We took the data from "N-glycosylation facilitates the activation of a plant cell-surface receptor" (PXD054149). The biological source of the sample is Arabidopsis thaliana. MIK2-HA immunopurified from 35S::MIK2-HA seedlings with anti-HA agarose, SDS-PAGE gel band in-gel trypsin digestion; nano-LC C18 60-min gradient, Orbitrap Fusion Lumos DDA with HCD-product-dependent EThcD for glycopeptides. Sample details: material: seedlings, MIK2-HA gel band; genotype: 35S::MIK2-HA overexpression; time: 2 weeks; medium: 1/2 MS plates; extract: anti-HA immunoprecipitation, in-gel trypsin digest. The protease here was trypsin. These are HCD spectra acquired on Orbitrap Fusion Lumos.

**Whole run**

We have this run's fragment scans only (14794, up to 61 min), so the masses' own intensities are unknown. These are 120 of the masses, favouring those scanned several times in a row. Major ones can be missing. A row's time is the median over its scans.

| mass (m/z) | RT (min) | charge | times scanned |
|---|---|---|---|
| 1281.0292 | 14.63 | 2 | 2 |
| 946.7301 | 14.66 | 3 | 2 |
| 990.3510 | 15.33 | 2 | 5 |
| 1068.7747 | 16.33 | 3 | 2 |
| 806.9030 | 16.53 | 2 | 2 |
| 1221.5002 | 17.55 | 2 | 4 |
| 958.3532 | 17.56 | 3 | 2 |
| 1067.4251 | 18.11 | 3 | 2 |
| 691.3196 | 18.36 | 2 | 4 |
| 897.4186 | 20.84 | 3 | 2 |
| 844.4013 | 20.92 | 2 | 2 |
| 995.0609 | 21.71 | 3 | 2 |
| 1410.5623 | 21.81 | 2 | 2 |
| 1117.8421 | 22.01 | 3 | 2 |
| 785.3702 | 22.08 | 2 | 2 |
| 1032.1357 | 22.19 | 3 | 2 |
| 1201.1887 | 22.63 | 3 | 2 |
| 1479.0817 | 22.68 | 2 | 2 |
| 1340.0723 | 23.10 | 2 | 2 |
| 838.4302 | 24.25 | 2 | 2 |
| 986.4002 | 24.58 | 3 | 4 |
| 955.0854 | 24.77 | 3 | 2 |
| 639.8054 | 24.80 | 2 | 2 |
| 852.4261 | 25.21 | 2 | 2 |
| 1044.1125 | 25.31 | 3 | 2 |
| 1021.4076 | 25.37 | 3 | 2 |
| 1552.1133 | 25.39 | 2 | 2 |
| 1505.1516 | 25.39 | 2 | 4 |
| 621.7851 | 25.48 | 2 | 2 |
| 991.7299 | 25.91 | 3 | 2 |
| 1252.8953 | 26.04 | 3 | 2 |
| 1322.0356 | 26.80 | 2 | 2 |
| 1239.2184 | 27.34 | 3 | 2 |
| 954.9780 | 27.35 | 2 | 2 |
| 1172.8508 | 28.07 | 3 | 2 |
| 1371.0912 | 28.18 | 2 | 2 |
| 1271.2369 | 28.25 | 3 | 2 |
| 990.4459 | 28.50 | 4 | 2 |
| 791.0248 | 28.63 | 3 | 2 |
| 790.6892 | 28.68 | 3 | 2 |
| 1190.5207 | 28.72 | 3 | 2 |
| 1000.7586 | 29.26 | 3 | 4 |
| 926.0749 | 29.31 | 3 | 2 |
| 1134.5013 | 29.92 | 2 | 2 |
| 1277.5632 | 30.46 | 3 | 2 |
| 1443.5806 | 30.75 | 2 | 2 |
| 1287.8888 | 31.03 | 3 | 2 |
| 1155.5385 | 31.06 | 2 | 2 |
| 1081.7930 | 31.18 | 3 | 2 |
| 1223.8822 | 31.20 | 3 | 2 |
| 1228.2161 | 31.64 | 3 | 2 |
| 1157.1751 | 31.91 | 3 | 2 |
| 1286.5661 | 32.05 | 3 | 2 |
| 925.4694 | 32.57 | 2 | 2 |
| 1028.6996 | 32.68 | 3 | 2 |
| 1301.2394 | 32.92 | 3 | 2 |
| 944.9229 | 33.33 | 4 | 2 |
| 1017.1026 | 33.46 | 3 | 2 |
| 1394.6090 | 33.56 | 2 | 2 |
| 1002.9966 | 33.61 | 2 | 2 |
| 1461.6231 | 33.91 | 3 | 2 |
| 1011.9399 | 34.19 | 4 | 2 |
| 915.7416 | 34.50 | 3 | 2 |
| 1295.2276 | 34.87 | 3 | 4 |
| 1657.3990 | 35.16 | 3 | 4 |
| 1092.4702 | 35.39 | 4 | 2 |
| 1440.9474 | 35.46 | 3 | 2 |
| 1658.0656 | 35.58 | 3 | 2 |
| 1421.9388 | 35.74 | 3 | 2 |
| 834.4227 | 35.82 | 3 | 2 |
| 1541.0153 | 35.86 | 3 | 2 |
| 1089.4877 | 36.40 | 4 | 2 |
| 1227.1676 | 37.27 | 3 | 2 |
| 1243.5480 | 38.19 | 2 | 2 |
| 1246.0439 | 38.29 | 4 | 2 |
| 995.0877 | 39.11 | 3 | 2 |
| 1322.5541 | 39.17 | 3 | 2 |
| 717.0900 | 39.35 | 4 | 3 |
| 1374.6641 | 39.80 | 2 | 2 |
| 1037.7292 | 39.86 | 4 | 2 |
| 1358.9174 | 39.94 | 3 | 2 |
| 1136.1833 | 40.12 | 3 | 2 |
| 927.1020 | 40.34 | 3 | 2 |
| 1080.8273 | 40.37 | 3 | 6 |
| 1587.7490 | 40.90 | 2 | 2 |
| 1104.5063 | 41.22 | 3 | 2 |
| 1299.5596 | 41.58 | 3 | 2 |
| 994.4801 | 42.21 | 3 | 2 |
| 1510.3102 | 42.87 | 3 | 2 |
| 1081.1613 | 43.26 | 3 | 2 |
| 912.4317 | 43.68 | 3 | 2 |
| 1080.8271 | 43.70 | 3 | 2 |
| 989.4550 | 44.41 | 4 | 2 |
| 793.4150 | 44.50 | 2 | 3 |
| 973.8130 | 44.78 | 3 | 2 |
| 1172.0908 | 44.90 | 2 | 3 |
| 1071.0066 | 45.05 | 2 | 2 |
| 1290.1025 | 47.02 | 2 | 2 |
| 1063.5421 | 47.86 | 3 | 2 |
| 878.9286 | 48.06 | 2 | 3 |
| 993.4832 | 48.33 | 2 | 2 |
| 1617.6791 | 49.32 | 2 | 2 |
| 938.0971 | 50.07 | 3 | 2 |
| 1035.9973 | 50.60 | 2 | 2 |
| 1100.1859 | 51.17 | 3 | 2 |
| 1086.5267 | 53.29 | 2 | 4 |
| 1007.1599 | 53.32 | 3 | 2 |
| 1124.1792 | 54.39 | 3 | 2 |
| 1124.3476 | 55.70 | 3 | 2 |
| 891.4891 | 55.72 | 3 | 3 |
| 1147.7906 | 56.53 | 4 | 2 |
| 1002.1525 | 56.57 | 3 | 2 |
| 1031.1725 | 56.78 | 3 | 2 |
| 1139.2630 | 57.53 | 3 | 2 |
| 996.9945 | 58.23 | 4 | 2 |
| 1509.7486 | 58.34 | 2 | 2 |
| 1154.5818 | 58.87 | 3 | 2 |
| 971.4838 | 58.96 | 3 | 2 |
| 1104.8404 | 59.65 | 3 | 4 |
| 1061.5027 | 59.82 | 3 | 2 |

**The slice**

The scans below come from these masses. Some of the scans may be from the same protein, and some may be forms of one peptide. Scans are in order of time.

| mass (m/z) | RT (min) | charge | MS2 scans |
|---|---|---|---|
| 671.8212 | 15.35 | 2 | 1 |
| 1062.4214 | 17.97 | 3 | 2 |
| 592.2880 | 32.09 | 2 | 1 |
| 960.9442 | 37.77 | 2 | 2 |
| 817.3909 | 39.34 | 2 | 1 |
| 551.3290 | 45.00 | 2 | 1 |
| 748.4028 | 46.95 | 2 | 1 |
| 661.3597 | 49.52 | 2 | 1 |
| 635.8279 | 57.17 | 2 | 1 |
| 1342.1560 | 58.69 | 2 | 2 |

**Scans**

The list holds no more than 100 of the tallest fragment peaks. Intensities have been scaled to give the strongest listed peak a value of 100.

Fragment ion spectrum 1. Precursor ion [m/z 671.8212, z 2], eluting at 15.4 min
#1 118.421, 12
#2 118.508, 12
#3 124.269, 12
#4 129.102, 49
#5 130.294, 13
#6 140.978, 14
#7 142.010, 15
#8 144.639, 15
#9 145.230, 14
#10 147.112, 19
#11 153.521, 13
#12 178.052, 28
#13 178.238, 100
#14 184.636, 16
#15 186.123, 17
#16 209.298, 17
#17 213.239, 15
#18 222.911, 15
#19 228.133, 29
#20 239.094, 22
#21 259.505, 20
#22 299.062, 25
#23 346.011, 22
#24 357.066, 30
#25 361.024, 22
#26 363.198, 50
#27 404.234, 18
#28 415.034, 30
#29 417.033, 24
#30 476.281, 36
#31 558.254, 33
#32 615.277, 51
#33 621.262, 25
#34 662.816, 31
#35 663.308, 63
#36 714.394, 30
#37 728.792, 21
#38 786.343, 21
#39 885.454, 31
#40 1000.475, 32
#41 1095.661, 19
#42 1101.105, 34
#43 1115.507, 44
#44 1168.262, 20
Peak labels:
363.198: y(3)
476.281: y(4)
714.394: y(6)
885.454: y(8)
1000.475: y(9)
1115.507: y(10)
558.254: y(10)^2
615.277: y(11)^2
228.133: b(2)
662.816: prec-H2O^2
663.308: prec-NH3^2
Candidates, best first:
#1 LNDDGNTHISTR (confidence 0.95)

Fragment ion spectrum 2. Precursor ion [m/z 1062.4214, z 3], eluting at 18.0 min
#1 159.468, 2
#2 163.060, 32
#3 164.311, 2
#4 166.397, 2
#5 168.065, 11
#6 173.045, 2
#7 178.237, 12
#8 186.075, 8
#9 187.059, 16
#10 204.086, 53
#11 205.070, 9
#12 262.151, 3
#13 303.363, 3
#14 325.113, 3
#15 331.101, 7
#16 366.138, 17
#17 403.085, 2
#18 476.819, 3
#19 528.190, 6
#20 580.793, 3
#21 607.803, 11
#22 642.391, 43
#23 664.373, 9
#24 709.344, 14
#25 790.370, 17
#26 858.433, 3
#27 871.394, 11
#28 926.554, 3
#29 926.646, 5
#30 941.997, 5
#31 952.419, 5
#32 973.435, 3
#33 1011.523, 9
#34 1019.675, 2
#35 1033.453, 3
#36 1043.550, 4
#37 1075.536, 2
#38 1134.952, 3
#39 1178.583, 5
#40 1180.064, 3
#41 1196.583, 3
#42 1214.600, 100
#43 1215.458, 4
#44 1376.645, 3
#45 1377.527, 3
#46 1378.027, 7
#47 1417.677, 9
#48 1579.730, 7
Peak labels: no assignments
Candidates, best first: no confident match

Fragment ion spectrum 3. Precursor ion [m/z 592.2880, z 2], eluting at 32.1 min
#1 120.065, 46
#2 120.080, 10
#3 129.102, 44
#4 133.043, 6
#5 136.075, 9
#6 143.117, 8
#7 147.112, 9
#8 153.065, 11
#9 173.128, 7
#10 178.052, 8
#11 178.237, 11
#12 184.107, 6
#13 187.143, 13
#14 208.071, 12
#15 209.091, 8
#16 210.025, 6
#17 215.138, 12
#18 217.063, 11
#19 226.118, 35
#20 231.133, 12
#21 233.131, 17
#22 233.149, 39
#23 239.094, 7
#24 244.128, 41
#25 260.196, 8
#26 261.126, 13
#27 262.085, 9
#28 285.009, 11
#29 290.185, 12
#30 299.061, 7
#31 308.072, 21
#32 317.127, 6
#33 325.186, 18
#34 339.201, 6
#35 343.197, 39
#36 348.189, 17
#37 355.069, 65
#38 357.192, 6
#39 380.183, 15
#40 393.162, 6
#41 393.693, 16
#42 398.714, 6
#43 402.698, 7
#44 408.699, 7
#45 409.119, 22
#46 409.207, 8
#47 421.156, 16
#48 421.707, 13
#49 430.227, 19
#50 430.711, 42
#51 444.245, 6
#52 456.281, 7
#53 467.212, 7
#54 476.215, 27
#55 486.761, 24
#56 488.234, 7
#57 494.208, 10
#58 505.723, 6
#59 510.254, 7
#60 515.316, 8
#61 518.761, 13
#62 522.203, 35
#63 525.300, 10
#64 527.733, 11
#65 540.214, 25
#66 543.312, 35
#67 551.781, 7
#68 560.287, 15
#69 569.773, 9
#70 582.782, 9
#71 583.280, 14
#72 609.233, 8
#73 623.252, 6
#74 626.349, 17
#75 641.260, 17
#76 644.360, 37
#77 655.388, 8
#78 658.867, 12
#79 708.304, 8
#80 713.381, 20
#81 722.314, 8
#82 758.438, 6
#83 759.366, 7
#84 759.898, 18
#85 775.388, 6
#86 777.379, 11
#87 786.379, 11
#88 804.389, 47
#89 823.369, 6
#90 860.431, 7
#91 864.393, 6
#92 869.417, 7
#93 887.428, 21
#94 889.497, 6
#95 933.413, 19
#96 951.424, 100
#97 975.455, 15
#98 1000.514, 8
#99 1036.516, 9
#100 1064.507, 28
Peak labels:
120.065: y(1)
233.149: y(2)
380.183: y(3)
540.214: y(4)
641.260: y(5)
244.128: b(2)
343.197: b(3)
430.227: b(4)
543.312: b(5)
644.360: b(6)
804.389: b(7)
402.698: b(7)^2
951.424: b(8)
476.215: b(8)^2
1064.507: b(9)
215.138: y(2)-H2O
522.203: y(4)-H2O
623.252: y(5)-H2O
777.379: y(7)-CH4SO
823.369: y(7)-H2O
226.118: b(2)-H2O
325.186: b(3)-H2O
525.300: b(5)-H2O
626.349: b(6)-H2O
786.379: b(7)-H2O
393.693: b(7)-H2O^2
887.428: b(8)-CH4SO
933.413: b(8)-H2O
467.212: b(8)-H2O^2
1000.514: b(9)-CH4SO
515.316: a(5)
1036.516: a(9)
560.287: prec-CH4SO^2
583.280: prec-H2O^2
233.131: M[Oxidation]I-CO internal
261.126: M[Oxidation]I internal
262.085: TC[Carbamidomethyl] internal
308.072: C[Carbamidomethyl]M[Oxidation] internal
409.119: TC[Carbamidomethyl]M[Oxidation] internal
421.156: C[Carbamidomethyl]M[Oxidation]I internal
133.043: imm. C(cam)
Candidates, best first:
#1 DKVSLTC[Carbamidomethyl]M[Oxidation]IT (confidence 0.99)

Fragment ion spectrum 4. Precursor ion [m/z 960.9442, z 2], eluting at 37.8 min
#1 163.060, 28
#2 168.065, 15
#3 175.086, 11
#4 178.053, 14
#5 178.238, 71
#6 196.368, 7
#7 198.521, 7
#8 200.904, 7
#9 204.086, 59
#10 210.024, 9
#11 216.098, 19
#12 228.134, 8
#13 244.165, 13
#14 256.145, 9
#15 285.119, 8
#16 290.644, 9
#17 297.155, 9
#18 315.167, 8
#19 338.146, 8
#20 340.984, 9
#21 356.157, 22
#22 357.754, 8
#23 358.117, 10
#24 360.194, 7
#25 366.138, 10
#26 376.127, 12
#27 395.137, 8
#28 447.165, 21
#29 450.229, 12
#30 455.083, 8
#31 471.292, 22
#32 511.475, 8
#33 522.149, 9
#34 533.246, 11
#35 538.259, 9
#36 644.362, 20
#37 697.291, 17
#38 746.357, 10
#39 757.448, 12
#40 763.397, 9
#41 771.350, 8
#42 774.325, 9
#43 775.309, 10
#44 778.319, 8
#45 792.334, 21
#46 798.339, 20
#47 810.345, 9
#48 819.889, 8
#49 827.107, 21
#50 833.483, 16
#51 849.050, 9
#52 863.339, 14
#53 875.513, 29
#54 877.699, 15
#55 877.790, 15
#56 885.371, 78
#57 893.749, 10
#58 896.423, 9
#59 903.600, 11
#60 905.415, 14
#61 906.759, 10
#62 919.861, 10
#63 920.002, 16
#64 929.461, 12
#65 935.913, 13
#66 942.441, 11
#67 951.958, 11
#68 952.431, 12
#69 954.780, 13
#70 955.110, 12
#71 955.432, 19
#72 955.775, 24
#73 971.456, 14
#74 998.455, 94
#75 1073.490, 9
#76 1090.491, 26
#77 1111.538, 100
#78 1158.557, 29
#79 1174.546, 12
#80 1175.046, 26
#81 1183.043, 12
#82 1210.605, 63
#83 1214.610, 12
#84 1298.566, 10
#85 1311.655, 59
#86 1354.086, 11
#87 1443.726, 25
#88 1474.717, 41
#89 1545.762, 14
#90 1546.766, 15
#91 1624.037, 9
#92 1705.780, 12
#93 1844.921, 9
Peak labels:
450.229: y(4)
697.291: y(6)
798.339: y(7)
885.371: y(8)
998.455: y(9)
1111.538: y(10)
1210.605: y(11)
1311.655: y(12)
1474.717: y(13)
1545.762: y(14)
1705.780: y(15)
216.098: b(2)
376.127: b(3)
447.165: b(4)
810.345: b(7)
358.117: b(3)-H2O
792.334: b(7)-H2O
905.415: b(8)-H2O
952.431: prec-NH3^2
395.137: C[Carbamidomethyl]AY internal
1546.766: y(14) M+1
Candidates, best first:
#1 NTC[Carbamidomethyl]AYTVIISTSC[Carbamidomethyl]SSTR (confidence 0.99)

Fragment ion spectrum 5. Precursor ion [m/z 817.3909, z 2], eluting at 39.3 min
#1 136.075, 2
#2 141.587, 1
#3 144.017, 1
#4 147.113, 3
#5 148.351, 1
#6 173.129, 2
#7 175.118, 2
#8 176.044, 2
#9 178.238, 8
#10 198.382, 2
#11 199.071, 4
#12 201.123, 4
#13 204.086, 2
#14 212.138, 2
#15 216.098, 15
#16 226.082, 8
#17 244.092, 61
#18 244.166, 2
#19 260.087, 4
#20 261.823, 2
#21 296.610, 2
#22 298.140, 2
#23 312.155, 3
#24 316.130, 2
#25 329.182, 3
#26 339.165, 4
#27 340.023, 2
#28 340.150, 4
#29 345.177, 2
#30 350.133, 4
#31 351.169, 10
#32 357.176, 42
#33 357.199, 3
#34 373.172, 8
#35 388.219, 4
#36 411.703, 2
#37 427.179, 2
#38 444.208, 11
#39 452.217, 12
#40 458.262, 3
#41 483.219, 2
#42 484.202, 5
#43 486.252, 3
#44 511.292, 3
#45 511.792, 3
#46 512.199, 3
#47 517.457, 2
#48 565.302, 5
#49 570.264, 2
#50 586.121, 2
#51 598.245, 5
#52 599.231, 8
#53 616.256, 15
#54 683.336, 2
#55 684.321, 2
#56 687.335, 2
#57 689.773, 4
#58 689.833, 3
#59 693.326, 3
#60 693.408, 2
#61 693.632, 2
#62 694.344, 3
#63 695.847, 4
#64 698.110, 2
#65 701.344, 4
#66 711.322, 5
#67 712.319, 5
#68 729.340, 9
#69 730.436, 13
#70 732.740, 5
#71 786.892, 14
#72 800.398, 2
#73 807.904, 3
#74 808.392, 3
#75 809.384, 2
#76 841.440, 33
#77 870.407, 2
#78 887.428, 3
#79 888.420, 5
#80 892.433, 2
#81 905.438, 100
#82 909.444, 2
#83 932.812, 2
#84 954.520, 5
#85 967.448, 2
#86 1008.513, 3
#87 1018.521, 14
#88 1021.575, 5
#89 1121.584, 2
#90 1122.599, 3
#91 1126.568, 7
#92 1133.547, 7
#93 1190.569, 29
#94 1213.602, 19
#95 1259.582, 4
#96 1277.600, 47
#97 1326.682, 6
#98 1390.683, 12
Peak labels:
147.113: y(1)
351.169: y(3)
452.217: y(4)
565.302: y(5)
694.344: y(6)
808.392: y(7)
905.438: y(8)
1018.521: y(9)
1133.547: y(10)
1190.569: y(11)
1277.600: y(12)
1390.683: y(13)
695.847: y(13)^2
244.092: b(2)
357.176: b(3)
444.208: b(4)
616.256: b(6)
729.340: b(7)
388.219: y(4)-CH4SO
841.440: y(8)-CH4SO
887.428: y(8)-H2O
888.420: y(8)-NH3
954.520: y(9)-CH4SO
1126.568: y(11)-CH4SO
1213.602: y(12)-CH4SO
1259.582: y(12)-H2O
1326.682: y(13)-CH4SO
687.335: y(13)-NH3^2
226.082: b(2)-H2O
339.165: b(3)-H2O
340.150: b(3)-NH3
427.179: b(4)-NH3
483.219: b(5)-H2O
484.202: b(5)-NH3
598.245: b(6)-H2O
599.231: b(6)-NH3
712.319: b(7)-NH3
216.098: a(2)
329.182: a(3)
701.344: a(7)
173.129: LS-CO internal
201.123: LS internal
260.087: SGD internal
373.172: LSGD internal
Candidates, best first:
#1 NELSGDIPNELTGM[Oxidation]K (confidence 0.99)

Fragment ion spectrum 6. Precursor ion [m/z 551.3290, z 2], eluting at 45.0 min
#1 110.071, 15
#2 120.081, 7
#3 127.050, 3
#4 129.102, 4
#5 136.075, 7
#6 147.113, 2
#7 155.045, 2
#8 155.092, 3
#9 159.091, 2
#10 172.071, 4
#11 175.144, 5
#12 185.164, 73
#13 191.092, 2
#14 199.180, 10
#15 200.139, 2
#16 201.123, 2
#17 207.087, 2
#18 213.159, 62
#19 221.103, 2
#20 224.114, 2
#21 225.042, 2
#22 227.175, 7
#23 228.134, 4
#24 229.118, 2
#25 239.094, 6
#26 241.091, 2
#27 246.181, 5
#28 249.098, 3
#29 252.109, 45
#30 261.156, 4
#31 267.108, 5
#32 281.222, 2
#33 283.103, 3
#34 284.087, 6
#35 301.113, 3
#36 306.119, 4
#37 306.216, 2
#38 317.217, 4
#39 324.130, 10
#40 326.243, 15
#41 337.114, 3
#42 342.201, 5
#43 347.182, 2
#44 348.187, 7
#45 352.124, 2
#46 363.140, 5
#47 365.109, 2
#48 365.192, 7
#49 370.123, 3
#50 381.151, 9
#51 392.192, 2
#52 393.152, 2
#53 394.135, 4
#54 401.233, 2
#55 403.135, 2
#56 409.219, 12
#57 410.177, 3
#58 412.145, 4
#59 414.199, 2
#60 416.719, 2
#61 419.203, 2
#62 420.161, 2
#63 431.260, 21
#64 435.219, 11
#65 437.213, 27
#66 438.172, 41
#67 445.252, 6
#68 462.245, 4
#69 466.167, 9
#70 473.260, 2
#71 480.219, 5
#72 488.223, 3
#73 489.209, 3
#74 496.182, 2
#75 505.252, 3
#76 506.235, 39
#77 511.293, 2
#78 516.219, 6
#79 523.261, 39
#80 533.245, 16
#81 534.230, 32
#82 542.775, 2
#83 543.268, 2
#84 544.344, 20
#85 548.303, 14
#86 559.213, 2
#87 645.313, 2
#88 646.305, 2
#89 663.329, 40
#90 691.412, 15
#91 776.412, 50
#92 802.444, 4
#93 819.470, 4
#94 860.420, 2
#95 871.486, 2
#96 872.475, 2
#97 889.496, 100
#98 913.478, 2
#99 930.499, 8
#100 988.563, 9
Peak labels:
147.113: y(1)
261.156: y(2)
348.187: y(3)
435.219: y(4)
548.303: y(5)
663.329: y(6)
776.412: y(7)
889.496: y(8)
445.252: y(8)^2
988.563: y(9)
213.159: b(2)
326.243: b(3)
129.102: y(1)-H2O
645.313: y(6)-H2O
646.305: y(6)-NH3
871.486: y(8)-H2O
872.475: y(8)-NH3
185.164: a(2)
199.180: IL-CO internal
201.123: LS internal
227.175: IL internal
229.118: LD internal
342.201: ILD internal
Candidates, best first:
#1 LVILDLSSNK (confidence 0.99)

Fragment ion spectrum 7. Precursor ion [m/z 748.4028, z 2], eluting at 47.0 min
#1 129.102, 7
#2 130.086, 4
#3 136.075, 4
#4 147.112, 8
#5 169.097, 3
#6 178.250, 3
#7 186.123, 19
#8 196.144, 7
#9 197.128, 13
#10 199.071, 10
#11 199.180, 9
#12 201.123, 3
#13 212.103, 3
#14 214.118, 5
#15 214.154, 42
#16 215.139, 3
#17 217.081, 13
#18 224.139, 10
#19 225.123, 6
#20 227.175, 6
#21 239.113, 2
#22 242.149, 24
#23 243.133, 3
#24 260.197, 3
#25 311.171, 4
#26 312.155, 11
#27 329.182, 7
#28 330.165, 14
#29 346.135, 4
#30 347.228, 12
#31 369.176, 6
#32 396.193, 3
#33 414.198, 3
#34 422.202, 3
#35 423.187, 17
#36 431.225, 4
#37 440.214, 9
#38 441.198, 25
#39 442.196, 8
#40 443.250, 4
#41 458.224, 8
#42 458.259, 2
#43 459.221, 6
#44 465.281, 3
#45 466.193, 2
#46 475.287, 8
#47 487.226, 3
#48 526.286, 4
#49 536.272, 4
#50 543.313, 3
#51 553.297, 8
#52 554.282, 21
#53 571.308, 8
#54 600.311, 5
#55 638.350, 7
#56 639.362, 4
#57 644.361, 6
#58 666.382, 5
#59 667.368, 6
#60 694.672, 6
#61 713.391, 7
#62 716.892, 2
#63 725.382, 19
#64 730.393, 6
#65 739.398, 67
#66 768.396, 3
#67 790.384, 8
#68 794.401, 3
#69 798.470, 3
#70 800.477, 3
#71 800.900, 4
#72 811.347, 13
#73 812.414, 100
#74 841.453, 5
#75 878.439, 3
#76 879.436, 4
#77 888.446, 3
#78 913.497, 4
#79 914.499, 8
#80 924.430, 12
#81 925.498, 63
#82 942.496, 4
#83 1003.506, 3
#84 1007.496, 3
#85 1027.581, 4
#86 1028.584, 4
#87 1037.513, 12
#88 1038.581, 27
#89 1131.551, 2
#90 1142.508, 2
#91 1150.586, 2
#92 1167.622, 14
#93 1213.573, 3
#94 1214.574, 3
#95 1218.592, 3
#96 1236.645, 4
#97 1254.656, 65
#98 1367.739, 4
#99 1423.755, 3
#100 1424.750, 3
Peak labels:
147.112: y(1)
260.197: y(2)
347.228: y(3)
475.287: y(4)
638.350: y(5)
725.382: y(6)
812.414: y(7)
925.498: y(8)
1038.581: y(9)
1167.622: y(10)
1254.656: y(11)
1367.739: y(12)
242.149: b(2)
329.182: b(3)
458.224: b(4)
571.308: b(5)
129.102: y(1)-H2O
130.086: y(1)-NH3
458.259: y(4)-NH3
794.401: y(7)-H2O
1236.645: y(11)-H2O
224.139: b(2)-H2O
225.123: b(2)-NH3
311.171: b(3)-H2O
312.155: b(3)-NH3
440.214: b(4)-H2O
441.198: b(4)-NH3
553.297: b(5)-H2O
554.282: b(5)-NH3
666.382: b(6)-H2O
667.368: b(6)-NH3
1003.506: b(9)-H2O
1218.592: b(11)-H2O
214.154: a(2)
543.313: a(5)
739.398: prec-H2O^2
199.071: SE-H2O internal
199.180: LI-CO internal
201.123: LS internal
215.139: EL-CO internal
217.081: SE internal
227.175: LI internal
243.133: EL internal
330.165: LSE internal
443.250: LSEL internal
466.193: SSYQ internal
136.075: imm. Y
Candidates, best first:
#1 QLSELISSYQSLK (confidence 0.99)

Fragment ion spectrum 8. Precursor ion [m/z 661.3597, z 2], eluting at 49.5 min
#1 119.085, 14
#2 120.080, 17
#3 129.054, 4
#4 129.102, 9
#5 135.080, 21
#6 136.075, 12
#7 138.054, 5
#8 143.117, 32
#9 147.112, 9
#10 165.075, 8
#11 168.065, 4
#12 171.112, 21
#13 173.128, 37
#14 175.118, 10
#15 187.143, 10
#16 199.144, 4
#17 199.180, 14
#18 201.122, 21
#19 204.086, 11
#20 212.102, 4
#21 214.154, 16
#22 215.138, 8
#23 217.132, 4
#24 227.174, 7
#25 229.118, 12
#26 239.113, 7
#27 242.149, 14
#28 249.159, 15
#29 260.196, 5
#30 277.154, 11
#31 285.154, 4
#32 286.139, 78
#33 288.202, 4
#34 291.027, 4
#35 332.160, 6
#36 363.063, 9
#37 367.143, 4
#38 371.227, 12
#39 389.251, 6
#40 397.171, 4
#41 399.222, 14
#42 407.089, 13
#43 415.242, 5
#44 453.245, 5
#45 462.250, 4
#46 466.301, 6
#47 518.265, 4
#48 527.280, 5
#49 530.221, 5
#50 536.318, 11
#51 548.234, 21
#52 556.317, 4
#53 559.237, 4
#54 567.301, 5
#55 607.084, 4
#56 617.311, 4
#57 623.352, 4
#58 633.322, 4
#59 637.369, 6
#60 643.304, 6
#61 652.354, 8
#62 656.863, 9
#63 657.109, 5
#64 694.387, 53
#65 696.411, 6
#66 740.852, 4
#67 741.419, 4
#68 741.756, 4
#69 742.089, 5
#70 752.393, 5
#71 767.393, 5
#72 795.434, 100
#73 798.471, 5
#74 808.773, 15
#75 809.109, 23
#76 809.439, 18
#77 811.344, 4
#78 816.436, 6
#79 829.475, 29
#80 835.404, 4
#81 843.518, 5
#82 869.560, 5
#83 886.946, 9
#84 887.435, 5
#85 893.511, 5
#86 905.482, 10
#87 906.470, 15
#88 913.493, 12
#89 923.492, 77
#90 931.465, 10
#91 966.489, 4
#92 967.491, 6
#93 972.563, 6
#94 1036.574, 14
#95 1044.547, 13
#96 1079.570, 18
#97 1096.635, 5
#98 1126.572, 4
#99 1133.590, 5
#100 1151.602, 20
Peak labels:
175.118: y(1)
288.202: y(2)
389.251: y(3)
536.318: y(4)
637.369: y(5)
694.387: y(6)
795.434: y(7)
923.492: y(8)
462.250: y(8)^2
1036.574: y(9)
1151.602: y(10)
171.112: b(2)
286.139: b(3)
399.222: b(4)
527.280: b(5)
905.482: y(8)-H2O
906.470: y(8)-NH3
453.245: y(8)-H2O^2
1133.590: y(10)-H2O
567.301: y(10)-H2O^2
143.117: a(2)
371.227: a(4)
652.354: prec-H2O^2
187.143: TL-CO internal
201.122: LD-CO internal
214.154: LQ-CO internal
215.138: TL internal
229.118: LD internal
242.149: LQ internal
120.080: imm. F
Candidates, best first:
#1 GLDLQTGTFTLR (confidence 0.99)

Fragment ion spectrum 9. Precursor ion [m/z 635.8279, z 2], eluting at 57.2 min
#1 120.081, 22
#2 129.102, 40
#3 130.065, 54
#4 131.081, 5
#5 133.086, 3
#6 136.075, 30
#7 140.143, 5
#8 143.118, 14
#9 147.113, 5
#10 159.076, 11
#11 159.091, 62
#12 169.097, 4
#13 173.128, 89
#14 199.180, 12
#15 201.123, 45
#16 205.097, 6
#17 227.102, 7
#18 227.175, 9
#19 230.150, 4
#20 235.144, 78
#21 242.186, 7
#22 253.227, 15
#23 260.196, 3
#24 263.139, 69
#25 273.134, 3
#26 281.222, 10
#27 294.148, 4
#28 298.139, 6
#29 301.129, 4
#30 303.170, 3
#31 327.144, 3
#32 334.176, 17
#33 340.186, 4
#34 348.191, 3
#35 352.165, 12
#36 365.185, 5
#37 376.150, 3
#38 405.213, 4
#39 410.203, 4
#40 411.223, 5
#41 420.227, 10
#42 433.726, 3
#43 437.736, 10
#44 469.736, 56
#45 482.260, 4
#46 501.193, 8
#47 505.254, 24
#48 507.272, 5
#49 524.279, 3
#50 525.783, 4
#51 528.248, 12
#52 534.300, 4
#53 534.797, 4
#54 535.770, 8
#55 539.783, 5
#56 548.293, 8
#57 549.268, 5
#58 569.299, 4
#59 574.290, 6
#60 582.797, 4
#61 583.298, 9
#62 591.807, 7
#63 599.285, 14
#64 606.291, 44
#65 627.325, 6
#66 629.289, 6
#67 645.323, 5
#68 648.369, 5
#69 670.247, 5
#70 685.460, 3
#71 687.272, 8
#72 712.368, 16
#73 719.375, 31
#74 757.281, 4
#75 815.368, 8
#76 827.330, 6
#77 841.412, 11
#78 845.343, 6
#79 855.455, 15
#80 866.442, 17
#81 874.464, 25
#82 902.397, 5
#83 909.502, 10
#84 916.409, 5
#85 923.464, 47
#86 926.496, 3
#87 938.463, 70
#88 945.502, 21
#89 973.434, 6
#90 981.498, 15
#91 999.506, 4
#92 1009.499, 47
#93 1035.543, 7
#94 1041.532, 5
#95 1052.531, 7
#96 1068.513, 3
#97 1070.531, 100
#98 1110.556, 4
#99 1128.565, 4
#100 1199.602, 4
Peak labels:
147.113: y(1)
260.196: y(2)
420.227: y(3)
549.268: y(4)
606.291: y(5)
719.375: y(6)
866.442: y(7)
433.726: y(7)^2
923.464: y(8)
1070.531: y(9)
535.770: y(9)^2
201.123: b(2)
348.191: b(3)
405.213: b(4)
129.102: y(1)-H2O
242.186: y(2)-H2O
1052.531: y(9)-H2O
173.128: a(2)
352.165: FGF internal
120.081: imm. F
Candidates, best first:
#1 TVFGFLGEC[Carbamidomethyl]LK (confidence 0.99)

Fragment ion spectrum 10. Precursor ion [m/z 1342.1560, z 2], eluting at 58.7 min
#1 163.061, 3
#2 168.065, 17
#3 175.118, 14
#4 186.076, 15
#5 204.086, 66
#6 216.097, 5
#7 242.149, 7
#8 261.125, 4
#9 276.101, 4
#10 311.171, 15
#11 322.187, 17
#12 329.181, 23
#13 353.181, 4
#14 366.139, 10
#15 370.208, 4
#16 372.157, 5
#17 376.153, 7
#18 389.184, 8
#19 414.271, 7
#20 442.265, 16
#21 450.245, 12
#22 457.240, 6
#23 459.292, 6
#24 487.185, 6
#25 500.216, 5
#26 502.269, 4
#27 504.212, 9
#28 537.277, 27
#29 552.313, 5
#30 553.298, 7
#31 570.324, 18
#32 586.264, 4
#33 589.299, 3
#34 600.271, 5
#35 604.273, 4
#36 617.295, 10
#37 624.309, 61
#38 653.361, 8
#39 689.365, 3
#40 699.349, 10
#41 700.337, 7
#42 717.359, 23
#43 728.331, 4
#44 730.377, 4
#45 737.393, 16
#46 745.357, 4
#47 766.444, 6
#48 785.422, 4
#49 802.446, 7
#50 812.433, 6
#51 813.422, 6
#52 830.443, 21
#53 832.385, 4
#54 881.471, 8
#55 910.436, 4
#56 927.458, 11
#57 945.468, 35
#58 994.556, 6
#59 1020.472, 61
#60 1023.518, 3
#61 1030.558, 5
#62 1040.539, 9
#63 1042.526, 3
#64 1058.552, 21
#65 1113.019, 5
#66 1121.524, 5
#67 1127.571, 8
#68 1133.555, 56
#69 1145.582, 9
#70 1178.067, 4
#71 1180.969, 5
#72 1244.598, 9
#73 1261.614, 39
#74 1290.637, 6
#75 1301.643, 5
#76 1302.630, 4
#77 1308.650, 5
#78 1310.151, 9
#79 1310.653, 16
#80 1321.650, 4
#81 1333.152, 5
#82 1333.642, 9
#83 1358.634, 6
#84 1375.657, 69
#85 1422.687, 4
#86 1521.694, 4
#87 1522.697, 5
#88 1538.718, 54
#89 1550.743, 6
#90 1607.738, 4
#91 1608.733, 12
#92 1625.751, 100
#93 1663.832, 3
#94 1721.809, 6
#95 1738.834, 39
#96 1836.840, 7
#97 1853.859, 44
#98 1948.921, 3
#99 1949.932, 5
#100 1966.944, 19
Peak labels: no assignments
Candidates, best first: none found

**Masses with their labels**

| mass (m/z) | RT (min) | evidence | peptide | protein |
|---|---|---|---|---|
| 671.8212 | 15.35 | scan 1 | LNDDGNTHISTR | At1g07650 |
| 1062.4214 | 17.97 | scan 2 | not assigned | - |
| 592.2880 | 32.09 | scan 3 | DKVSLTC[Carbamidomethyl]M[Oxidation]IT | - |
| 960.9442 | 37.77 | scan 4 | NTC[Carbamidomethyl]AYTVIISTSC[Carbamidomethyl]SSTR | ATS3B |
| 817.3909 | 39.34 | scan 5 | NELSGDIPNELTGM[Oxidation]K | BAM2 |
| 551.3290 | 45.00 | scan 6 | LVILDLSSNK | BAM2 |
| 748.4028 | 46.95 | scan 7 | QLSELISSYQSLK | CHLH |
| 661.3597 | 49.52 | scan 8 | GLDLQTGTFTLR | At1g07650 |
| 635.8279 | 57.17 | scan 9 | TVFGFLGEC[Carbamidomethyl]LK | CHLH |
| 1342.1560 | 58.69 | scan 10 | not assigned | - |

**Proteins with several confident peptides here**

- Scans 1 and 8: 2 peptides of Probable LRR receptor-like serine/threonine-protein kinase At1g07650 (At1g07650, C0LGE0). These scans cover residues 658-669 and 829-840 of its 1014 residues.
- Scans 5 and 6: 2 peptides of Leucine-rich repeat receptor-like serine/threonine-protein kinase BAM2 (BAM2, Q9M2Z1). These scans cover residues 361-370 and 538-552 of its 1002 residues.
- Scans 7 and 9: 2 peptides of Magnesium-chelatase subunit ChlH, chloroplastic (CHLH, Q9FNB0). These scans cover residues 738-750 and 937-947 of its 1381 residues.